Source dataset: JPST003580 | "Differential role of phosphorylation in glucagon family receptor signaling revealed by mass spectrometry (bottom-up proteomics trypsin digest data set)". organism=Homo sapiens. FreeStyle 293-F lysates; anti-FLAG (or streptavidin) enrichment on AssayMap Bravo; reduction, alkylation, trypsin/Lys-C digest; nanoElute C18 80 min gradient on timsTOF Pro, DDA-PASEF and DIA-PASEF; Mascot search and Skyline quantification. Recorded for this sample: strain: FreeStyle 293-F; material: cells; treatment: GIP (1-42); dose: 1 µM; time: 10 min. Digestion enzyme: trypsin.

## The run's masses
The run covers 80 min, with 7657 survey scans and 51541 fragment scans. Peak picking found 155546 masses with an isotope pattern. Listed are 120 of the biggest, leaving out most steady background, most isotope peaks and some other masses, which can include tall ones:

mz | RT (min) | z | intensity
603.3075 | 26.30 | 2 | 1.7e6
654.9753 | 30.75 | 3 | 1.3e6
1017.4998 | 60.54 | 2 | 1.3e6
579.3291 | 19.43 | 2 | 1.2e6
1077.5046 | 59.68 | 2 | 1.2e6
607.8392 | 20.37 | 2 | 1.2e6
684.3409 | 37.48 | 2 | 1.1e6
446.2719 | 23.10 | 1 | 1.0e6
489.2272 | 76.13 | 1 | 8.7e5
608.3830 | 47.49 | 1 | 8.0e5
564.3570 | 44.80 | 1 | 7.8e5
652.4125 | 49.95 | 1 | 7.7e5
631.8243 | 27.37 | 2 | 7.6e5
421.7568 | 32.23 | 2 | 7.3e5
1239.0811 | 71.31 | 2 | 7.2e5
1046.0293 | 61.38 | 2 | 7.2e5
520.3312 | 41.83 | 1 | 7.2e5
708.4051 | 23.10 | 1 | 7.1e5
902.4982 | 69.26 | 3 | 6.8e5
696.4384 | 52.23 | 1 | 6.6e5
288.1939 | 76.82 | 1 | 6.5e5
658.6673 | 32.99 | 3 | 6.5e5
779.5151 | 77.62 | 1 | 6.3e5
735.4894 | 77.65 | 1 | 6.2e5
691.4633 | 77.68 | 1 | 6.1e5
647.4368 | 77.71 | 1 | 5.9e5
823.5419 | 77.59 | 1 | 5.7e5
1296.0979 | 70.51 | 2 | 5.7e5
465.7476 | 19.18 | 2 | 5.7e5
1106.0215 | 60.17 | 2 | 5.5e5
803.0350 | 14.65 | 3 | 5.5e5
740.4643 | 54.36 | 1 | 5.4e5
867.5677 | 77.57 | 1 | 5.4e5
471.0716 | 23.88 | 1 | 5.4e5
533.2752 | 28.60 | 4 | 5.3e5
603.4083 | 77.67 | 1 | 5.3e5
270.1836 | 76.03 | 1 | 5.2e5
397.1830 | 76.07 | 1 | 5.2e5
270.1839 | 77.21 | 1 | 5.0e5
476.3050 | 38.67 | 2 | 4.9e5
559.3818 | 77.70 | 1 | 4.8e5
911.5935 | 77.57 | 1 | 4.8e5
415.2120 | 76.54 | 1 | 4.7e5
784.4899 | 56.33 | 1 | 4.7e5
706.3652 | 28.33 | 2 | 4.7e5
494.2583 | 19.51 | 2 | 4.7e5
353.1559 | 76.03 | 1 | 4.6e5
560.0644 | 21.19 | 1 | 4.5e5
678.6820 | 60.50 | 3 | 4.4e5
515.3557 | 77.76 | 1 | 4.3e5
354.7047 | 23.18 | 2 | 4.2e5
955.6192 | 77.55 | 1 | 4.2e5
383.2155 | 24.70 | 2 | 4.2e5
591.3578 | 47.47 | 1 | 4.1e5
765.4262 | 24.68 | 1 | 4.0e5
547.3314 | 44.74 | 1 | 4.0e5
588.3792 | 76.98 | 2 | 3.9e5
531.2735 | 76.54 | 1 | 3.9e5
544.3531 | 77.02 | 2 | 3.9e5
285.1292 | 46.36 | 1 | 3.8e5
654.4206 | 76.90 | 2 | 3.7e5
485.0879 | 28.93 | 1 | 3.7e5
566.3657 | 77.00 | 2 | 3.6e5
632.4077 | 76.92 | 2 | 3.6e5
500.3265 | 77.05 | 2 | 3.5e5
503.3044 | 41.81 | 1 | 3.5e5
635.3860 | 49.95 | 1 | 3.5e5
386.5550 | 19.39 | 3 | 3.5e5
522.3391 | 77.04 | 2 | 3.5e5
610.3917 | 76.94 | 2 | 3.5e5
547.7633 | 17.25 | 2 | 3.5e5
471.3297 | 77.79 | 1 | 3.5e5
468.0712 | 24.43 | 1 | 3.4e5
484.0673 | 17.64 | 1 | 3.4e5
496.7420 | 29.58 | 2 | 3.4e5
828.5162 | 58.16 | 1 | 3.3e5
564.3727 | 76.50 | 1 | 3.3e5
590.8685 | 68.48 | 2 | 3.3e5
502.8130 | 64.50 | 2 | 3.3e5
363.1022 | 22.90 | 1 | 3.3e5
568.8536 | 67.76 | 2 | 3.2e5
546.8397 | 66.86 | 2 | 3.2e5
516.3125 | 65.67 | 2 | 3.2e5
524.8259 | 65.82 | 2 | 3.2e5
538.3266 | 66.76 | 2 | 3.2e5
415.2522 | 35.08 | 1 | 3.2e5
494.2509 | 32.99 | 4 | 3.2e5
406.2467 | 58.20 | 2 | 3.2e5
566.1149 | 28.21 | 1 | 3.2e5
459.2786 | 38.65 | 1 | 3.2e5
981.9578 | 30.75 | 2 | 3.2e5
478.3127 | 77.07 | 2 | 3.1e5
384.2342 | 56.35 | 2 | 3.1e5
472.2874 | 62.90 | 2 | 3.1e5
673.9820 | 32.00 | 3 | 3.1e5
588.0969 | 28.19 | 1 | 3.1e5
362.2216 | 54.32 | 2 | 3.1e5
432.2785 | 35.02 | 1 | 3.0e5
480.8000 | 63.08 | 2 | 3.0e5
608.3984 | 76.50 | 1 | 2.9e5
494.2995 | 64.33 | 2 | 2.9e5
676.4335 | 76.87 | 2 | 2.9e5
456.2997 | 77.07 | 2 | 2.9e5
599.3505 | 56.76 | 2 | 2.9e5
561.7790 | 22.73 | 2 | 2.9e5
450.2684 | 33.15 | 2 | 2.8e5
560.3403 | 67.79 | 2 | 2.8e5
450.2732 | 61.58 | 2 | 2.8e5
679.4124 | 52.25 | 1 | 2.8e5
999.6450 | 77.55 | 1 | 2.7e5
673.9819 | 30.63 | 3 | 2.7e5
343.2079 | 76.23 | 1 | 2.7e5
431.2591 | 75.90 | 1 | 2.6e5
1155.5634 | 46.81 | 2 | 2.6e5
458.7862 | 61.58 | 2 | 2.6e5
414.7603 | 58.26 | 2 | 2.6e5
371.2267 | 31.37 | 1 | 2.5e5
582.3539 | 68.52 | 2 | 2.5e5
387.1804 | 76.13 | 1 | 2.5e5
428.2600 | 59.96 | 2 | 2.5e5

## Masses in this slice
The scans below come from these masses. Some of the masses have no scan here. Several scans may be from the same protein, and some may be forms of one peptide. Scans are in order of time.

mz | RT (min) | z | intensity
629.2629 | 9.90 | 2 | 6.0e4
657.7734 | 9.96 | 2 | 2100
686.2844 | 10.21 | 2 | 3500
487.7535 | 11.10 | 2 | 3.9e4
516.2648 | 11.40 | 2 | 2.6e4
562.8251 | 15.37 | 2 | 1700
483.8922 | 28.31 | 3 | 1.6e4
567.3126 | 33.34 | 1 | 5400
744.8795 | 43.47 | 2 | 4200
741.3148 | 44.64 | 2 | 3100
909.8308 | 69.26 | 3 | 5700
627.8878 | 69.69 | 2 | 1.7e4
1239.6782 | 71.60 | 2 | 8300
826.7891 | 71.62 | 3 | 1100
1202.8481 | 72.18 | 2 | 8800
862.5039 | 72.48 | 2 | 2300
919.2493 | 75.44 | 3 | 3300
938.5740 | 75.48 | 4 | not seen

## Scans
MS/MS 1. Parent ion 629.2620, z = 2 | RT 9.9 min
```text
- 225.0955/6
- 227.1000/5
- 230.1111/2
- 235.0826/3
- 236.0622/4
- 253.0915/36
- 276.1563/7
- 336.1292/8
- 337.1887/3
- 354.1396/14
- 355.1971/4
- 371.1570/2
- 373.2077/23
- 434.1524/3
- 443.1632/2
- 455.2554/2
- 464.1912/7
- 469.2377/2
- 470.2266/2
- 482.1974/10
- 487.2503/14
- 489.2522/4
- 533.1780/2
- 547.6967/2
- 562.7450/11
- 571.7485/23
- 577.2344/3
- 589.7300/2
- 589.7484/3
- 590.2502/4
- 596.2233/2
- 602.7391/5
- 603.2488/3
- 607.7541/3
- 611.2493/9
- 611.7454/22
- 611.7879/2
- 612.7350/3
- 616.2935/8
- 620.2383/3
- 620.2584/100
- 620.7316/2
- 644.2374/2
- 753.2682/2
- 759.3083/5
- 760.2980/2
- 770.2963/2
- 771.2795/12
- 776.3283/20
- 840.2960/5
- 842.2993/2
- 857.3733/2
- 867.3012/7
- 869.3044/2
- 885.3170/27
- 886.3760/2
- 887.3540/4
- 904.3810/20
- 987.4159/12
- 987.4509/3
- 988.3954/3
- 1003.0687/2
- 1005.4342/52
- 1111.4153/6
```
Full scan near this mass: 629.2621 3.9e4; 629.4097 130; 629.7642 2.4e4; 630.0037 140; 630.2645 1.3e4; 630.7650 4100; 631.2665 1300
Fragment annotation: 225.0955 (a2); 235.0826 (b2-H2O); 253.0915 (b2); 276.1563 (y2); 336.1292 (b3-H2O); 354.1396 (b3); 355.1971 (y3-H2O); 373.2077 (y3); 434.1524 (b7-H2O 2+); 443.1632 (b7 2+); 464.1912 (b4-H2O); 469.2377 (y4-H2O); 470.2266 (y4-NH3); 482.1974 (b4); 487.2503 (y4); 547.6967 (b9-NH3 2+); 562.7450 (y9-H2O 2+); 571.7485 (y9 2+); 616.2935 (y5); 620.2584 (prec-H2O 2+); 753.2682 (b6-H2O); 759.3083 (y6-NH3); 771.2795 (b6); 776.3283 (y6); 867.3012 (b7-H2O); 885.3170 (b7); 886.3760 (y7-H2O); 887.3540 (y7-NH3); 904.3810 (y7); 987.4159 (y8-H2O); 988.3954 (y8-NH3); 1005.4342 (y8); 1111.4153 (b9)
Best candidate: DHTQC(+57.02)ENPEK
Reliability: firm
Protein: Gastric inhibitory polypeptide receptor (GIPR, P48546)

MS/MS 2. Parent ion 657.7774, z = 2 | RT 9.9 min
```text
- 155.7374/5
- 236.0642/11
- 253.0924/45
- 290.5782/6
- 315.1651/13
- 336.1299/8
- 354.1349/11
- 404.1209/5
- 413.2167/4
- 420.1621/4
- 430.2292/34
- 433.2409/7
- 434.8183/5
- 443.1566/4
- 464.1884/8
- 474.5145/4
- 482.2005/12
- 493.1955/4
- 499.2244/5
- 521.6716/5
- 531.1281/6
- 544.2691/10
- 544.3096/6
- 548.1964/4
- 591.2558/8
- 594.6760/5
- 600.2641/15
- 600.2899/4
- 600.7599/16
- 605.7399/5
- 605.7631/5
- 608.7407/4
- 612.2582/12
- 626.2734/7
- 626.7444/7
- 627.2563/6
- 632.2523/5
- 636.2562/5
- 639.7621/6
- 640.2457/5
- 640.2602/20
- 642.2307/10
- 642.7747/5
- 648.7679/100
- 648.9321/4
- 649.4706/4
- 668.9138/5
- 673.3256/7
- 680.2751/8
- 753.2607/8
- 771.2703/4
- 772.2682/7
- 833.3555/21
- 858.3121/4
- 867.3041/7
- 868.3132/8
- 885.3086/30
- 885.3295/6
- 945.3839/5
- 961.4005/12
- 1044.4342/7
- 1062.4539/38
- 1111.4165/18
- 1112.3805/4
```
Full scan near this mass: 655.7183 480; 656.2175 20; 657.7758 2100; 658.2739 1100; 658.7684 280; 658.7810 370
Relative to scan 1, this peptide measures about 57.03 Da heavier. Recurring here: that scan's b2, b3, b4, b6, b7 and b7 2+. Shifted by that mass: scan 1's y3 to 430.2292, y4 to 544.2691, y5 to 673.3256, y6 to 833.3555, y7 to 961.4005.
Fragment annotation: 253.0924 (b2); 315.1651 (y2-H2O); 336.1299 (b3-H2O); 354.1349 (b3); 404.1209 (int. C(+57.02)EN); 430.2292 (y3); 443.1566 (b7 2+); 464.1884 (b4-H2O); 482.2005 (b4); 544.2691 (y4); 591.2558 (y9-H2O 2+); 600.2641 (y9 2+); 642.2307 (b5); 648.7679 (prec-H2O 2+); 673.3256 (y5); 753.2607 (b6-H2O); 771.2703 (b6); 833.3555 (y6); 867.3041 (b7-H2O); 868.3132 (b7-H2O isotope); 885.3086 (b7); 961.4005 (y7); 1044.4342 (y8-H2O); 1062.4539 (y8)
Best candidate: DHTQC(+57.02)ENPE(+57.02)K
Reliability: fair
Other candidates: DHTQC(+57.02)ENPEK(+57.02) (speculative)
The site of the modification is ambiguous.
Protein: Gastric inhibitory polypeptide receptor (GIPR, P48546), if the peptide is right

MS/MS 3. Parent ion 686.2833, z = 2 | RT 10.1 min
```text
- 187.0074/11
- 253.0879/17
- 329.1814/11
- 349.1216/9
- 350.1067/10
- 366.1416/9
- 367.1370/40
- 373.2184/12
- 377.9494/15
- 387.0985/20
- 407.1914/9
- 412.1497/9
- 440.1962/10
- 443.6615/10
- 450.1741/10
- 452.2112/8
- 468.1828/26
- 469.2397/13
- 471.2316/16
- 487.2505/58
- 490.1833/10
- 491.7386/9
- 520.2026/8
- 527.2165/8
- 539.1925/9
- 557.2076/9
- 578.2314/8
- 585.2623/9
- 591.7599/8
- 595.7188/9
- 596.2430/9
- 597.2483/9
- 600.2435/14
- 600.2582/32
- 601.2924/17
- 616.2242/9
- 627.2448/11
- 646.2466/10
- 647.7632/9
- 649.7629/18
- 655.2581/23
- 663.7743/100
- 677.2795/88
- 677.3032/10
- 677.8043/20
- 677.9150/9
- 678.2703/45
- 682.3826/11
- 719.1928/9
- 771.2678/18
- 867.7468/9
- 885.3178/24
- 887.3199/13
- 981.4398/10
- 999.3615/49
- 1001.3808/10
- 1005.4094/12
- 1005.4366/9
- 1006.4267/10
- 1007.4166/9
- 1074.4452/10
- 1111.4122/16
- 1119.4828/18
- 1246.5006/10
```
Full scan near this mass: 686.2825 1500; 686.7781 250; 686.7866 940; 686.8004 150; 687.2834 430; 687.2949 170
Relative to scan 1, the neutral mass is about 114.04 Da heavier. The peaks in common include that scan's b6, b7 and b9. Shifted by that mass: that scan's y3 to 487.2505 (y4 here), y4 to 601.2924 (y5 here), y8 to 1119.4828 (y9 here).
Fragment annotation: 469.2397 (y4-H2O); 487.2505 (y4); 601.2924 (y5); 677.2795 (prec-H2O 2+); 771.2678 (b6); 885.3178 (b7); 1111.4122 (b9); 1119.4828 (y9)
Best candidate: DHTQC(+57.02)ENPEKN
Reliability: fair
Protein: Gastric inhibitory polypeptide receptor (GIPR, P48546), if the peptide is right

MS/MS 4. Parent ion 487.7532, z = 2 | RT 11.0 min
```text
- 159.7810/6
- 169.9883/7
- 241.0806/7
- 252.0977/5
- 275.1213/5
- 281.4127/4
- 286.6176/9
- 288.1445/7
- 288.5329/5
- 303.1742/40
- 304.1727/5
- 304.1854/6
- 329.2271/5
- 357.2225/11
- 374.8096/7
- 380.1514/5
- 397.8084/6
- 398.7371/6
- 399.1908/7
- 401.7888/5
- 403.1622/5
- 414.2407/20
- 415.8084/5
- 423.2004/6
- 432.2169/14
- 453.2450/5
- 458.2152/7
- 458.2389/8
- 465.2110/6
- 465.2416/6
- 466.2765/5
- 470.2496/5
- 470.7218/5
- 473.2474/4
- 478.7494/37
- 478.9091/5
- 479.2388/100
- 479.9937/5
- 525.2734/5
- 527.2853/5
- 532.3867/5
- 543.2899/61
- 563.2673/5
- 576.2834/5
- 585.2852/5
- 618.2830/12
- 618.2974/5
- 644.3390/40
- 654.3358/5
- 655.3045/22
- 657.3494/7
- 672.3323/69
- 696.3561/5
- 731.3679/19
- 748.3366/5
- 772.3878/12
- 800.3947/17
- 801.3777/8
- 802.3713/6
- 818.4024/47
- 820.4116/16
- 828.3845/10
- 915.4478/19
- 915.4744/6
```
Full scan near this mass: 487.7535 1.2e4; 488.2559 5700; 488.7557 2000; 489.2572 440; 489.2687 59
Fragment annotation: 303.1742 (y2); 329.2271 (a3); 357.2225 (b3); 414.2407 (b4); 432.2169 (y3); 478.7494 (prec-H2O 2+); 479.2388 (prec-NH3 2+); 525.2734 (b5-H2O); 543.2899 (b5); 618.2830 (y5); 644.3390 (a6); 655.3045 (b6-NH3); 672.3323 (b6); 731.3679 (y6); 800.3947 (b7); 801.3777 (y7-NH3); 818.4024 (y7)
Best candidate: RSLGEEQR
Reliability: firm
Protein: Gastric inhibitory polypeptide receptor (GIPR, P48546)

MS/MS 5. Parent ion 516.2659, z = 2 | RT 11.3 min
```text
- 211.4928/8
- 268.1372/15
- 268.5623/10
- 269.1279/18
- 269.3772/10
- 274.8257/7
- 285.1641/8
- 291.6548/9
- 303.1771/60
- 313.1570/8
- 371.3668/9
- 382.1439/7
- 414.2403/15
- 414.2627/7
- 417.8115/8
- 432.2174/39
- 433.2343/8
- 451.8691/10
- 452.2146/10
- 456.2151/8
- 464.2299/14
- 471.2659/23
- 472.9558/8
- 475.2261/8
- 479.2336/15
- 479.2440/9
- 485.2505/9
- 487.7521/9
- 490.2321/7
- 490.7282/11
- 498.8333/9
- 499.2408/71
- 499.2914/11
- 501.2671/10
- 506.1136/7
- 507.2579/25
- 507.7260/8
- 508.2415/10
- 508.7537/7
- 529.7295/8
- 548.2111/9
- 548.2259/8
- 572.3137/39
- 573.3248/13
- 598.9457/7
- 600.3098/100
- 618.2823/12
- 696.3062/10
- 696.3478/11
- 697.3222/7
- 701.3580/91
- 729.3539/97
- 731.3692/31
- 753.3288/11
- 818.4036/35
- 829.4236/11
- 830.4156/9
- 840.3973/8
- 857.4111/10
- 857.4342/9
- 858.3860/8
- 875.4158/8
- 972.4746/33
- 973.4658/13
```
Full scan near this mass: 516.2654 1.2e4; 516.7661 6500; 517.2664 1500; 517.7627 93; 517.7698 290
Relative to scan 4, the neutral mass is about 57.03 Da heavier. The peaks in common include that scan's y2, y3, y5, y6 and y7. Shifted by that mass: scan 4's b3 to 414.2403, b4 to 471.2659, b5 to 600.3098, b6 to 729.3539, b7 to 857.4111.
Fragment annotation: 285.1641 (y2-H2O); 291.6548 (b5-H2O 2+); 303.1771 (y2); 414.2403 (b3); 432.2174 (y3); 471.2659 (b4); 507.2579 (prec-H2O 2+); 572.3137 (a5); 600.3098 (b5); 618.2823 (y5); 701.3580 (a6); 729.3539 (b6); 731.3692 (y6); 818.4036 (y7); 857.4111 (b7)
Best candidate: (+57.02)-RSLGEEQR
Reliability: fair
Protein: Gastric inhibitory polypeptide receptor (GIPR, P48546), if the peptide is right

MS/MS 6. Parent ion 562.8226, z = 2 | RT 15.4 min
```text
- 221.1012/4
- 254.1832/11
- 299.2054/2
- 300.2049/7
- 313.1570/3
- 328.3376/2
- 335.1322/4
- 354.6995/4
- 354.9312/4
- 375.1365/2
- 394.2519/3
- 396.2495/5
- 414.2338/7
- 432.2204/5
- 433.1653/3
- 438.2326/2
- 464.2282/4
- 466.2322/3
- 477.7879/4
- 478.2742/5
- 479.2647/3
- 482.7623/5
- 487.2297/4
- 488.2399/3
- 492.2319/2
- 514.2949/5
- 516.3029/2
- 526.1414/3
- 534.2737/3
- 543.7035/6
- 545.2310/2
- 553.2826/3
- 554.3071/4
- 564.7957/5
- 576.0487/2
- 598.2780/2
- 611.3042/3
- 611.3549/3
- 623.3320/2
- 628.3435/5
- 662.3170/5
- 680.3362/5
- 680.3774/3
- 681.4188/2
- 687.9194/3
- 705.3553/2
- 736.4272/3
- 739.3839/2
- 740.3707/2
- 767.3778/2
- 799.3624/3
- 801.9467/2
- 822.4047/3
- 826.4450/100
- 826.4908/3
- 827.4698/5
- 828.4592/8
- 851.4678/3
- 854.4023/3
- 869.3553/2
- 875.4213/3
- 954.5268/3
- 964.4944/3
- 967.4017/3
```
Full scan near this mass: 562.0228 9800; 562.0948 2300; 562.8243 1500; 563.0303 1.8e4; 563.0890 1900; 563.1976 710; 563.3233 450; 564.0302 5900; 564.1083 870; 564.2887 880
Fragment annotation: 299.2054 (b2); 354.6995 (b6 2+); 514.2949 (y5); 554.3071 (prec-NH3 2+); 611.3042 (y6-NH3); 611.3549 (b5); 628.3435 (y6); 826.4450 (y8); 954.5268 (y9)
Best candidate: (+57.02)-LKPTNPAAQK
Reliability: good
Protein: Nuclear pore complex protein Nup98-Nup96 (NUP98, P52948)

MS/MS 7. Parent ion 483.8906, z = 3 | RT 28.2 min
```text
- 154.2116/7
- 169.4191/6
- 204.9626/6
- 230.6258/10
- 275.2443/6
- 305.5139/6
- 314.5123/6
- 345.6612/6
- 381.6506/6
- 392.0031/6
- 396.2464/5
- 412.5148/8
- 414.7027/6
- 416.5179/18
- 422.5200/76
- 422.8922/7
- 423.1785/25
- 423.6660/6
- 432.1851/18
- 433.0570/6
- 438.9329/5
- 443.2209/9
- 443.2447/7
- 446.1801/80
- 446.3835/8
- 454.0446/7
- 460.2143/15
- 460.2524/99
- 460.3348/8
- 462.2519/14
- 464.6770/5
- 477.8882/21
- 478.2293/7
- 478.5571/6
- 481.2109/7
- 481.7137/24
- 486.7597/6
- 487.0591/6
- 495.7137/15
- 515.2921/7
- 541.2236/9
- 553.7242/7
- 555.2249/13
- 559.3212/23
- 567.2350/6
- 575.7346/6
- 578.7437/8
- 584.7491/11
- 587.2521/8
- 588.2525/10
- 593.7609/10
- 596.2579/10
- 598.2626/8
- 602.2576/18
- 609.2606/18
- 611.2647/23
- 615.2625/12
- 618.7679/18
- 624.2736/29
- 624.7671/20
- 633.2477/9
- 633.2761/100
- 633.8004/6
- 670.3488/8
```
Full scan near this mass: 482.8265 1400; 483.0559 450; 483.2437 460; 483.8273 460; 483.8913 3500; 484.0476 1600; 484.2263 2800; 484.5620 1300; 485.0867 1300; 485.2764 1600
Fragment annotation: 422.5200 (y13 3+); 432.1851 (y8-NH3 2+); 443.2209 (y4-NH3); 460.2143 (y14 3+); 460.2524 (y4); 477.8882 (prec-H2O 3+); 559.3212 (y5); 584.7491 (y12 2+); 624.2736 (y13-H2O 2+); 624.7671 (y13-NH3 2+); 633.2761 (y13 2+)
Best candidate: ALPSGSGPGEVPTSR with a calcium ion in place of two protons (+37.947 Da); the site is not settled
Reliability: tentative
Protein: Gastric inhibitory polypeptide receptor (GIPR, P48546), if the peptide is right

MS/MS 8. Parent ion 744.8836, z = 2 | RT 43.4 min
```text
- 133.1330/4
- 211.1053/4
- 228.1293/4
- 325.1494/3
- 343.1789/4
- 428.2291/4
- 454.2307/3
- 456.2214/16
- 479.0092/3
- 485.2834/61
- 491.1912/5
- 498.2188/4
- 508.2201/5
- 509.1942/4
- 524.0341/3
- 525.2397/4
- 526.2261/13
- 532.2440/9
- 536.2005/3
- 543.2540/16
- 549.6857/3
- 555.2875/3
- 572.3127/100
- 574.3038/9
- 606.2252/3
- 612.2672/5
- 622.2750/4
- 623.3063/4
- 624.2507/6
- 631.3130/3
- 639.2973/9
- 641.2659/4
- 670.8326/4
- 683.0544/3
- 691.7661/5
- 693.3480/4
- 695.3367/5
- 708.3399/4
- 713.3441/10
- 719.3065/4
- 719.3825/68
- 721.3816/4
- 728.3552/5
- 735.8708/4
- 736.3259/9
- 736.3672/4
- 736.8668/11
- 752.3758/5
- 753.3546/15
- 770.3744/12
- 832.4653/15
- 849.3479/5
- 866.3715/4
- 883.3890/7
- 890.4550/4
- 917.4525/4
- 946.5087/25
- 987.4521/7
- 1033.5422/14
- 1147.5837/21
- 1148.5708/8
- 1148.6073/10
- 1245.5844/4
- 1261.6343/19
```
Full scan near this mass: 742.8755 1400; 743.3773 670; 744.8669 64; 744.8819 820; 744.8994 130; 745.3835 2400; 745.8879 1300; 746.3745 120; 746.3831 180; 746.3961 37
Fragment annotation: 211.1053 (b2-NH3); 325.1494 (b3-NH3); 456.2214 (b4); 485.2834 (y4); 525.2397 (b5-H2O); 526.2261 (b5-NH3); 543.2540 (b5); 555.2875 (y5-NH3); 572.3127 (y5); 574.3038 (y10 2+); 631.3130 (y11 2+); 719.3825 (y6); 735.8708 (prec-H2O 2+); 736.3672 (prec-NH3 2+); 752.3758 (b7-H2O); 753.3546 (b7-NH3); 770.3744 (b7); 832.4653 (y7); 917.4525 (b8); 946.5087 (y8); 987.4521 (b9-NH3); 1033.5422 (y9); 1147.5837 (y10); 1261.6343 (y11)
Best candidate: NLNNSNLFSPVNR
Reliability: firm
Protein: Nuclear pore complex protein Nup98-Nup96 (NUP98, P52948)

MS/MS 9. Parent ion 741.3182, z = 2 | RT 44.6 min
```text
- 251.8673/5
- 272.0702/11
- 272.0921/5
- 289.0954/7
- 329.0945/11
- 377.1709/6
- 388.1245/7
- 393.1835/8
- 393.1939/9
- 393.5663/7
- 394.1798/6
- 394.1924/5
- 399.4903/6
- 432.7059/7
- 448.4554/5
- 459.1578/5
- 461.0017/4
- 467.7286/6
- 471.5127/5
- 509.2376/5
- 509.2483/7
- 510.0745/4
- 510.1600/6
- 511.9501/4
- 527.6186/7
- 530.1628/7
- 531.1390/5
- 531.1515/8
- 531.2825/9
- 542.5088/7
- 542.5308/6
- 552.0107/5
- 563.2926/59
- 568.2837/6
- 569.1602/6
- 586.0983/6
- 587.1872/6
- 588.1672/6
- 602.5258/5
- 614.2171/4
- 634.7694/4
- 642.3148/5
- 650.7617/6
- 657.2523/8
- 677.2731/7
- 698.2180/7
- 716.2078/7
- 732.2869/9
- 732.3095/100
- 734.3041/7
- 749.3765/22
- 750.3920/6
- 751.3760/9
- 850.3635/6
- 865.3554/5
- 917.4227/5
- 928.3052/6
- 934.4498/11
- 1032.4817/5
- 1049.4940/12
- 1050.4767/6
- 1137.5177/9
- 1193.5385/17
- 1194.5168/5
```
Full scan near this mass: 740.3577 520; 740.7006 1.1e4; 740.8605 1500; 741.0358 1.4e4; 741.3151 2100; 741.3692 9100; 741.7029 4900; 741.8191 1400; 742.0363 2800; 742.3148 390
Fragment annotation: 272.0702 (b2-NH3); 289.0954 (b2); 329.0945 (b3-NH3); 393.1835 (y2); 467.7286 (y7 2+); 530.1628 (b5-H2O); 531.1515 (b5-NH3); 563.2926 (y4); 587.1872 (b6-H2O); 588.1672 (b6-NH3); 677.2731 (y11 2+); 732.3095 (prec-H2O 2+); 749.3765 (y5); 917.4227 (y7-NH3); 934.4498 (y7); 1049.4940 (y8); 1193.5385 (y10)
Best candidate: QC(+57.02)GSDGQWGLW(+31.99)R
Reliability: good
Protein: Gastric inhibitory polypeptide receptor (GIPR, P48546)

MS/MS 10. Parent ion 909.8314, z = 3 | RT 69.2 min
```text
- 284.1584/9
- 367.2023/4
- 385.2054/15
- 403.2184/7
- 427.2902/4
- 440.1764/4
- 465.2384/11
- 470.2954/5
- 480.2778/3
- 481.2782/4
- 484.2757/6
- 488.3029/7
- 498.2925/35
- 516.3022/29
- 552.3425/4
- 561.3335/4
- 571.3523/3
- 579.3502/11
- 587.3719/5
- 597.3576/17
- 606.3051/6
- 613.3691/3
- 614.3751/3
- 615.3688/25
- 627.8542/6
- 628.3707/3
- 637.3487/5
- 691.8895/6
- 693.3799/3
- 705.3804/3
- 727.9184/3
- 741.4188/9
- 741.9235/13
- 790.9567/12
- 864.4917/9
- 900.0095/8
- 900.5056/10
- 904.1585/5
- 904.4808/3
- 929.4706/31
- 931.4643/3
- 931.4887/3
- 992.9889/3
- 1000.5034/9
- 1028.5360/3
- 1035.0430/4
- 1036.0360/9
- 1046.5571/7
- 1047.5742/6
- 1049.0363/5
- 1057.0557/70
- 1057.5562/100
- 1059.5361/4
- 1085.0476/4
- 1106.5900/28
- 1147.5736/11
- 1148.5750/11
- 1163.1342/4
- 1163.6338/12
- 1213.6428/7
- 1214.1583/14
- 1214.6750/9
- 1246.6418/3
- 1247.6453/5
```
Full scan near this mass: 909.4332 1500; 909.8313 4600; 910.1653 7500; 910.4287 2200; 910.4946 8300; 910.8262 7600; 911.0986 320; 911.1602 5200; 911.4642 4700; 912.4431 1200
Fragment annotation: 284.1584 (b3-H2O); 385.2054 (b4-H2O); 403.2184 (b4); 427.2902 (int. LTLV); 465.2384 (y8 2+); 498.2925 (b5-H2O); 516.3022 (b5); 587.3719 (a6); 597.3576 (b6-H2O); 615.3688 (b6); 691.8895 (b13 2+); 741.4188 (b14 2+); 741.9235 (b14 2+ isotope); 790.9567 (b15 2+); 864.4917 (b16 2+); 900.0095 (b17 2+); 900.5056 (b17 2+ isotope); 904.1585 (prec-NH3 3+); 929.4706 (y8); 1000.5034 (y9); 1057.0557 (y19 2+); 1057.5562 (y19 2+ isotope); 1106.5900 (y20 2+); 1147.5736 (y10); 1148.5750 (y10 isotope); 1163.1342 (y21 2+); 1213.6428 (y22 2+); 1246.6418 (y11)
Best candidate: STLTLVPLLGVHEVVFAPVTEEQAR plus a sodium ion in place of a proton (+21.982 Da), site not determined
Reliability: tentative
Protein: Gastric inhibitory polypeptide receptor (GIPR, P48546), if the peptide is right

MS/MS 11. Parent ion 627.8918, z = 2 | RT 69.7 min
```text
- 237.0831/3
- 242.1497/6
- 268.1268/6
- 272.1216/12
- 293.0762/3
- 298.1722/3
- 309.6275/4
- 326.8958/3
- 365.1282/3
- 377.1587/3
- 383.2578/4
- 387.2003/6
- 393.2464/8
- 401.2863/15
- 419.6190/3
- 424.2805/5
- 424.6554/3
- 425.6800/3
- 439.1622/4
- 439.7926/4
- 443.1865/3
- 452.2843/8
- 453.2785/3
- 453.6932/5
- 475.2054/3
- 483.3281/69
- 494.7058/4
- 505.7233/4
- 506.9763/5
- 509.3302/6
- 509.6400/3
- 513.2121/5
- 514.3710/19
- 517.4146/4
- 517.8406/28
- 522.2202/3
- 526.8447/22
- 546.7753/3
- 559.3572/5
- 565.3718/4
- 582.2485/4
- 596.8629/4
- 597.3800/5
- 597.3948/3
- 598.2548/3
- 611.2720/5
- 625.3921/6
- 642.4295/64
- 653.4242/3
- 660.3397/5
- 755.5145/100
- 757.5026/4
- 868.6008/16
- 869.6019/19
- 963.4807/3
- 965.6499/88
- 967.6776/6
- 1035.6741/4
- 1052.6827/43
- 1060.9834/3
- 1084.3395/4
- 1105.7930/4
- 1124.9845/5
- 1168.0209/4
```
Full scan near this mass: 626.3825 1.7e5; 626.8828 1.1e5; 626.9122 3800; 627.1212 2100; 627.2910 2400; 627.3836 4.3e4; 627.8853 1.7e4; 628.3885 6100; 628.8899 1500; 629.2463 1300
Fragment annotation: 242.1497 (int. LQ); 272.1216 (b3-H2O); 401.2863 (y3); 452.2843 (int. PILQ); 483.3281 (y8 2+); 514.3710 (y4); 517.8406 (y9-H2O 2+); 526.8447 (y9 2+); 565.3718 (int. PILQL); 642.4295 (y5); 755.5145 (y6); 868.6008 (y7); 965.6499 (y8); 1052.6827 (y9)
Best candidate: TTSPILQLLLR
Reliability: firm
Protein: Gastric inhibitory polypeptide receptor (GIPR, P48546)

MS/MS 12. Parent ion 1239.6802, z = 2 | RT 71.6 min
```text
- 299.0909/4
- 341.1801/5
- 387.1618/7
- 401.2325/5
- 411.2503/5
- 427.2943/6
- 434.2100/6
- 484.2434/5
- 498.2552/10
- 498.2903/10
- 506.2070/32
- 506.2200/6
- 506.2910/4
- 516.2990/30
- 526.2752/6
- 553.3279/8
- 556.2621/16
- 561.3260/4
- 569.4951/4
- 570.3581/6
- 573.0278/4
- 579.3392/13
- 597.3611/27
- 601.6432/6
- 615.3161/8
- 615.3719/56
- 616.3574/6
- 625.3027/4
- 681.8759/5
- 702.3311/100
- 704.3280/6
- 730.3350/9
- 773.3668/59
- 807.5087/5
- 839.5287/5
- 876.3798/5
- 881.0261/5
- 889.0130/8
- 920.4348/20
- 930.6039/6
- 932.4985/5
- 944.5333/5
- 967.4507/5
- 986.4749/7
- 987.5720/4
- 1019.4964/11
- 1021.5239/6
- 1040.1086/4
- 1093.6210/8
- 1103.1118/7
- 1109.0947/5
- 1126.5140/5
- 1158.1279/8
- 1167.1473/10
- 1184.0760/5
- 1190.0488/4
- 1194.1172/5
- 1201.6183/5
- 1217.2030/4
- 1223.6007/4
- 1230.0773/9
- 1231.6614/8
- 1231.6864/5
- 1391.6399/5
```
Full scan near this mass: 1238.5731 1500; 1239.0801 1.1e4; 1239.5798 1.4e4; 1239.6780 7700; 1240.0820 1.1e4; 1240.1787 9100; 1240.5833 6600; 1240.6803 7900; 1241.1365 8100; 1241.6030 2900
Fragment annotation: 427.2943 (int. LTLV); 498.2903 (b5-H2O); 506.2070 (y4); 516.2990 (b5); 556.2621 (int. PVTEE); 597.3611 (b6-H2O); 615.3719 (b6); 702.3311 (y6); 773.3668 (y7); 807.5087 (b8-H2O); 889.0130 (b17 2+); 920.4348 (y8); 932.4985 (y17 2+); 1019.4964 (y9)
Best candidate: STLTLVPLLGVHEVVFAPVTEEQ
Reliability: good
Protein: Gastric inhibitory polypeptide receptor (GIPR, P48546)

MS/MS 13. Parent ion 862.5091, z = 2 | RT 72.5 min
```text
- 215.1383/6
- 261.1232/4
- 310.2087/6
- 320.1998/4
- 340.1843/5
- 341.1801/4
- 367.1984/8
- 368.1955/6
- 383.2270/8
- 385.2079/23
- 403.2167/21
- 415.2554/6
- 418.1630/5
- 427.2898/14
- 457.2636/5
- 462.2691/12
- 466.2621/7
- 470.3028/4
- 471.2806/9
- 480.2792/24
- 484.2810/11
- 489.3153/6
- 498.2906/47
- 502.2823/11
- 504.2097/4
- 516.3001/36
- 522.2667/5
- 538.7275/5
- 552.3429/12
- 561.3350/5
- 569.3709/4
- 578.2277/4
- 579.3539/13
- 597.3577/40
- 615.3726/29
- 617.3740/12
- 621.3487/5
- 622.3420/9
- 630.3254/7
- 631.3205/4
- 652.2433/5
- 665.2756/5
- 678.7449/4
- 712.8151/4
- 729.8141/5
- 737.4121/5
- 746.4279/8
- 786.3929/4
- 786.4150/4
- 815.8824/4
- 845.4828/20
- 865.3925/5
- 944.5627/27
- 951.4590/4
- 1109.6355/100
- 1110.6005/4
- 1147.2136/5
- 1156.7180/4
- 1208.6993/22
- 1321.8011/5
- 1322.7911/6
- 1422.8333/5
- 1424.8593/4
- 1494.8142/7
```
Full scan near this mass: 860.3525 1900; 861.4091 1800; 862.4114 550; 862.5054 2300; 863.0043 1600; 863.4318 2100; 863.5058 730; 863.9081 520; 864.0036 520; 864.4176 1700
Fragment annotation: 215.1383 (int. TL); 385.2079 (b4-H2O); 403.2167 (b4); 427.2898 (int. LTLV); 498.2906 (b5-H2O); 516.3001 (b5); 597.3577 (b6-H2O); 615.3726 (b6); 617.3740 (int. PLLGVH); 630.3254 (y5); 786.4150 (y7); 1109.6355 (y10); 1208.6993 (y11); 1321.8011 (y12); 1422.8333 (y13)
Best candidate: STLTLVPLLGVHEVVF
Reliability: good
Protein: Gastric inhibitory polypeptide receptor (GIPR, P48546)

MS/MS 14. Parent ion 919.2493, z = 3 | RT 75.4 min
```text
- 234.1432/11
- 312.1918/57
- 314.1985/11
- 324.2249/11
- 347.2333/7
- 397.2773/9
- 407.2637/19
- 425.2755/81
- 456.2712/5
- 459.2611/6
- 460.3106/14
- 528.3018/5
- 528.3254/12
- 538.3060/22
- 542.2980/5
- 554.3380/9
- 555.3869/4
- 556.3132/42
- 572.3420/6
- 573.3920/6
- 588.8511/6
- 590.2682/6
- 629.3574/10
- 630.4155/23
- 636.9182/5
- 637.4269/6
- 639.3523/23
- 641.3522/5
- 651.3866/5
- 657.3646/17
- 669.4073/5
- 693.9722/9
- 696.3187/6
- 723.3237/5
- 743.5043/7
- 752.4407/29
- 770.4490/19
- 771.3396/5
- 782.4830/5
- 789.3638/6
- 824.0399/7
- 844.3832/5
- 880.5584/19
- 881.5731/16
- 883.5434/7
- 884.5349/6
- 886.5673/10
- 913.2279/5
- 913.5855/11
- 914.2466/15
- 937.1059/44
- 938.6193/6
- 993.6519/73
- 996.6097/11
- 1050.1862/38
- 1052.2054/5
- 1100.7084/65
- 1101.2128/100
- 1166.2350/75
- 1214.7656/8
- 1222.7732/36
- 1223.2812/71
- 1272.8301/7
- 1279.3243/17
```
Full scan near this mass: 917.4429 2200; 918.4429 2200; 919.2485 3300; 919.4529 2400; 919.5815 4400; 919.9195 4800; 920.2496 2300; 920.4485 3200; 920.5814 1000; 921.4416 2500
Fragment annotation: 234.1432 (y2); 312.1918 (b3); 324.2249 (int. PIL); 347.2333 (y3); 397.2773 (a4); 407.2637 (b4-H2O); 425.2755 (b4); 459.2611 (int. ILMT); 460.3106 (y4); 538.3060 (b5-H2O); 555.3869 (y5-H2O); 556.3132 (b5); 573.3920 (y5); 630.4155 (y6); 636.9182 (y11 2+); 639.3523 (b6-H2O); 657.3646 (b6); 743.5043 (y7); 752.4407 (b7-H2O); 770.4490 (b7); 880.5584 (y15 2+); 883.5434 (b8); 913.2279 (prec-H2O 3+); 913.5855 (prec-NH3 3+); 937.1059 (y16 2+); 993.6519 (y17 2+); 996.6097 (b9); 1050.1862 (y18 2+); 1100.7084 (y19 2+); 1101.2128 (y19 2+ isotope); 1166.2350 (y20 2+); 1222.7732 (y21 2+); 1223.2812 (y21 2+ isotope); 1272.8301 (y11); 1279.3243 (y22 2+)
Best candidate: TPILMTILINFLIFIRILGILLSK
Reliability: firm
Protein: Gastric inhibitory polypeptide receptor (GIPR, P48546)

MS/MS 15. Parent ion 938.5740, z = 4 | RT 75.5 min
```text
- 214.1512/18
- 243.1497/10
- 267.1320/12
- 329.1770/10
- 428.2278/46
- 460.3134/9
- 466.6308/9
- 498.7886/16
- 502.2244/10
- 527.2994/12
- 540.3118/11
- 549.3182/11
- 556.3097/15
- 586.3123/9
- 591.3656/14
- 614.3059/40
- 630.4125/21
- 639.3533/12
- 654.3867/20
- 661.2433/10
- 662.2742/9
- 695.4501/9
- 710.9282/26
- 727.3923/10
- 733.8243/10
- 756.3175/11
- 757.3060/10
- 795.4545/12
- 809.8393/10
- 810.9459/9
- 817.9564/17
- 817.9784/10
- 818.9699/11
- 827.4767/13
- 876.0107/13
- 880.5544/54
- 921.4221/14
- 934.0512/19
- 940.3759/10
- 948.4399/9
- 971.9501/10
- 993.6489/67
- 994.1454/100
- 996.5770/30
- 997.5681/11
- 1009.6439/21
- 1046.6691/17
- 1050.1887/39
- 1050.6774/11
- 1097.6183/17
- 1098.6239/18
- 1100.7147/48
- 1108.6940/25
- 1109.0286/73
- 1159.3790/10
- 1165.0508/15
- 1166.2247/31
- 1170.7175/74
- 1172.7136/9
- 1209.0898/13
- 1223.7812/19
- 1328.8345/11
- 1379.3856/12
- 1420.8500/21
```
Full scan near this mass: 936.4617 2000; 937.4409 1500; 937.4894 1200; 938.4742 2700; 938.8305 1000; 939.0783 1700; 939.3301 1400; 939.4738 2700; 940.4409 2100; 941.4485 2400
Fragment annotation: 214.1512 (a2); 428.2278 (b3); 460.3134 (y4); 498.7886 (b7 2+); 540.3118 (b8-H2O 2+); 549.3182 (b8 2+); 586.3123 (a4); 614.3059 (b4); 630.4125 (y6); 654.3867 (b10 2+); 710.9282 (b11 2+); 727.3923 (b5); 817.9564 (b13-H2O 2+); 880.5544 (y15 2+); 993.6489 (y17 2+); 994.1454 (y17 2+ isotope); 996.5770 (b7); 1046.6691 (y27 3+); 1050.1887 (y18 2+); 1097.6183 (b8); 1098.6239 (b8 isotope); 1100.7147 (y19 2+); 1108.6940 (y28 3+); 1109.0286 (y28 3+ isotope); 1166.2247 (y20 2+); 1170.7175 (y29 3+); 1420.8500 (b11)
Best candidate: (+57.02)-AIWWIIRTPILMTILINFLIFIRILGILLSK
Reliability: tentative
Protein: Gastric inhibitory polypeptide receptor (GIPR, P48546), if the peptide is right

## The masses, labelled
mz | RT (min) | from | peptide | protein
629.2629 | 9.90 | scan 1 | DHTQC(+57.02)ENPEK | GIPR
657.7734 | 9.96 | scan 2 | DHTQC(+57.02)ENPE(+57.02)K (uncertain) | GIPR, if the peptide is right
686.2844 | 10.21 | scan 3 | DHTQC(+57.02)ENPEKN (uncertain) | GIPR, if the peptide is right
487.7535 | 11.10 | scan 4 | RSLGEEQR | GIPR
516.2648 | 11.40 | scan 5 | (+57.02)-RSLGEEQR (uncertain) | GIPR, if the peptide is right
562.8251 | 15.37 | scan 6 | (+57.02)-LKPTNPAAQK | NUP98
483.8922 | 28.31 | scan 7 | ALPSGSGPGEVPTSR and a calcium ion in place of two protons (+37.947 Da), position not fixed by the fragments (only a guess) | GIPR, if the peptide is right
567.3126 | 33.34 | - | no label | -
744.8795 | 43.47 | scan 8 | NLNNSNLFSPVNR | NUP98
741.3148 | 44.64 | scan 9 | QC(+57.02)GSDGQWGLW(+31.99)R | GIPR
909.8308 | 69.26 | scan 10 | STLTLVPLLGVHEVVFAPVTEEQAR, carrying a sodium ion in place of a proton (+21.982 Da) at an undetermined site (only a guess) | GIPR, if the peptide is right
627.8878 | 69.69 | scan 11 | TTSPILQLLLR | GIPR
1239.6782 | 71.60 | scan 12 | STLTLVPLLGVHEVVFAPVTEEQ | GIPR
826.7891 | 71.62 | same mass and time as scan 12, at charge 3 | STLTLVPLLGVHEVVFAPVTEEQ | GIPR
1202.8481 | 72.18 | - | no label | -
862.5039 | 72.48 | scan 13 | STLTLVPLLGVHEVVF | GIPR
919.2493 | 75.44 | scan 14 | TPILMTILINFLIFIRILGILLSK | GIPR
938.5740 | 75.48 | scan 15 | (+57.02)-AIWWIIRTPILMTILINFLIFIRILGILLSK (only a guess) | GIPR, if the peptide is right

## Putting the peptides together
- Scans 1, 4, 9, 11, 12, 13 and 14: 7 peptides of Gastric inhibitory polypeptide receptor (GIPR, P48546). These scans cover residues 2-12, 102-123, 301-324, 342-364 and 414-421 of its 466 residues. Scans 2, 3, 5, 7, 10 and 15 may belong here too.
- Scans 6 and 8: 2 peptides of Nuclear pore complex protein Nup98-Nup96 (NUP98, P52948). These scans cover residues 533-542 and 604-616 of its 1817 residues.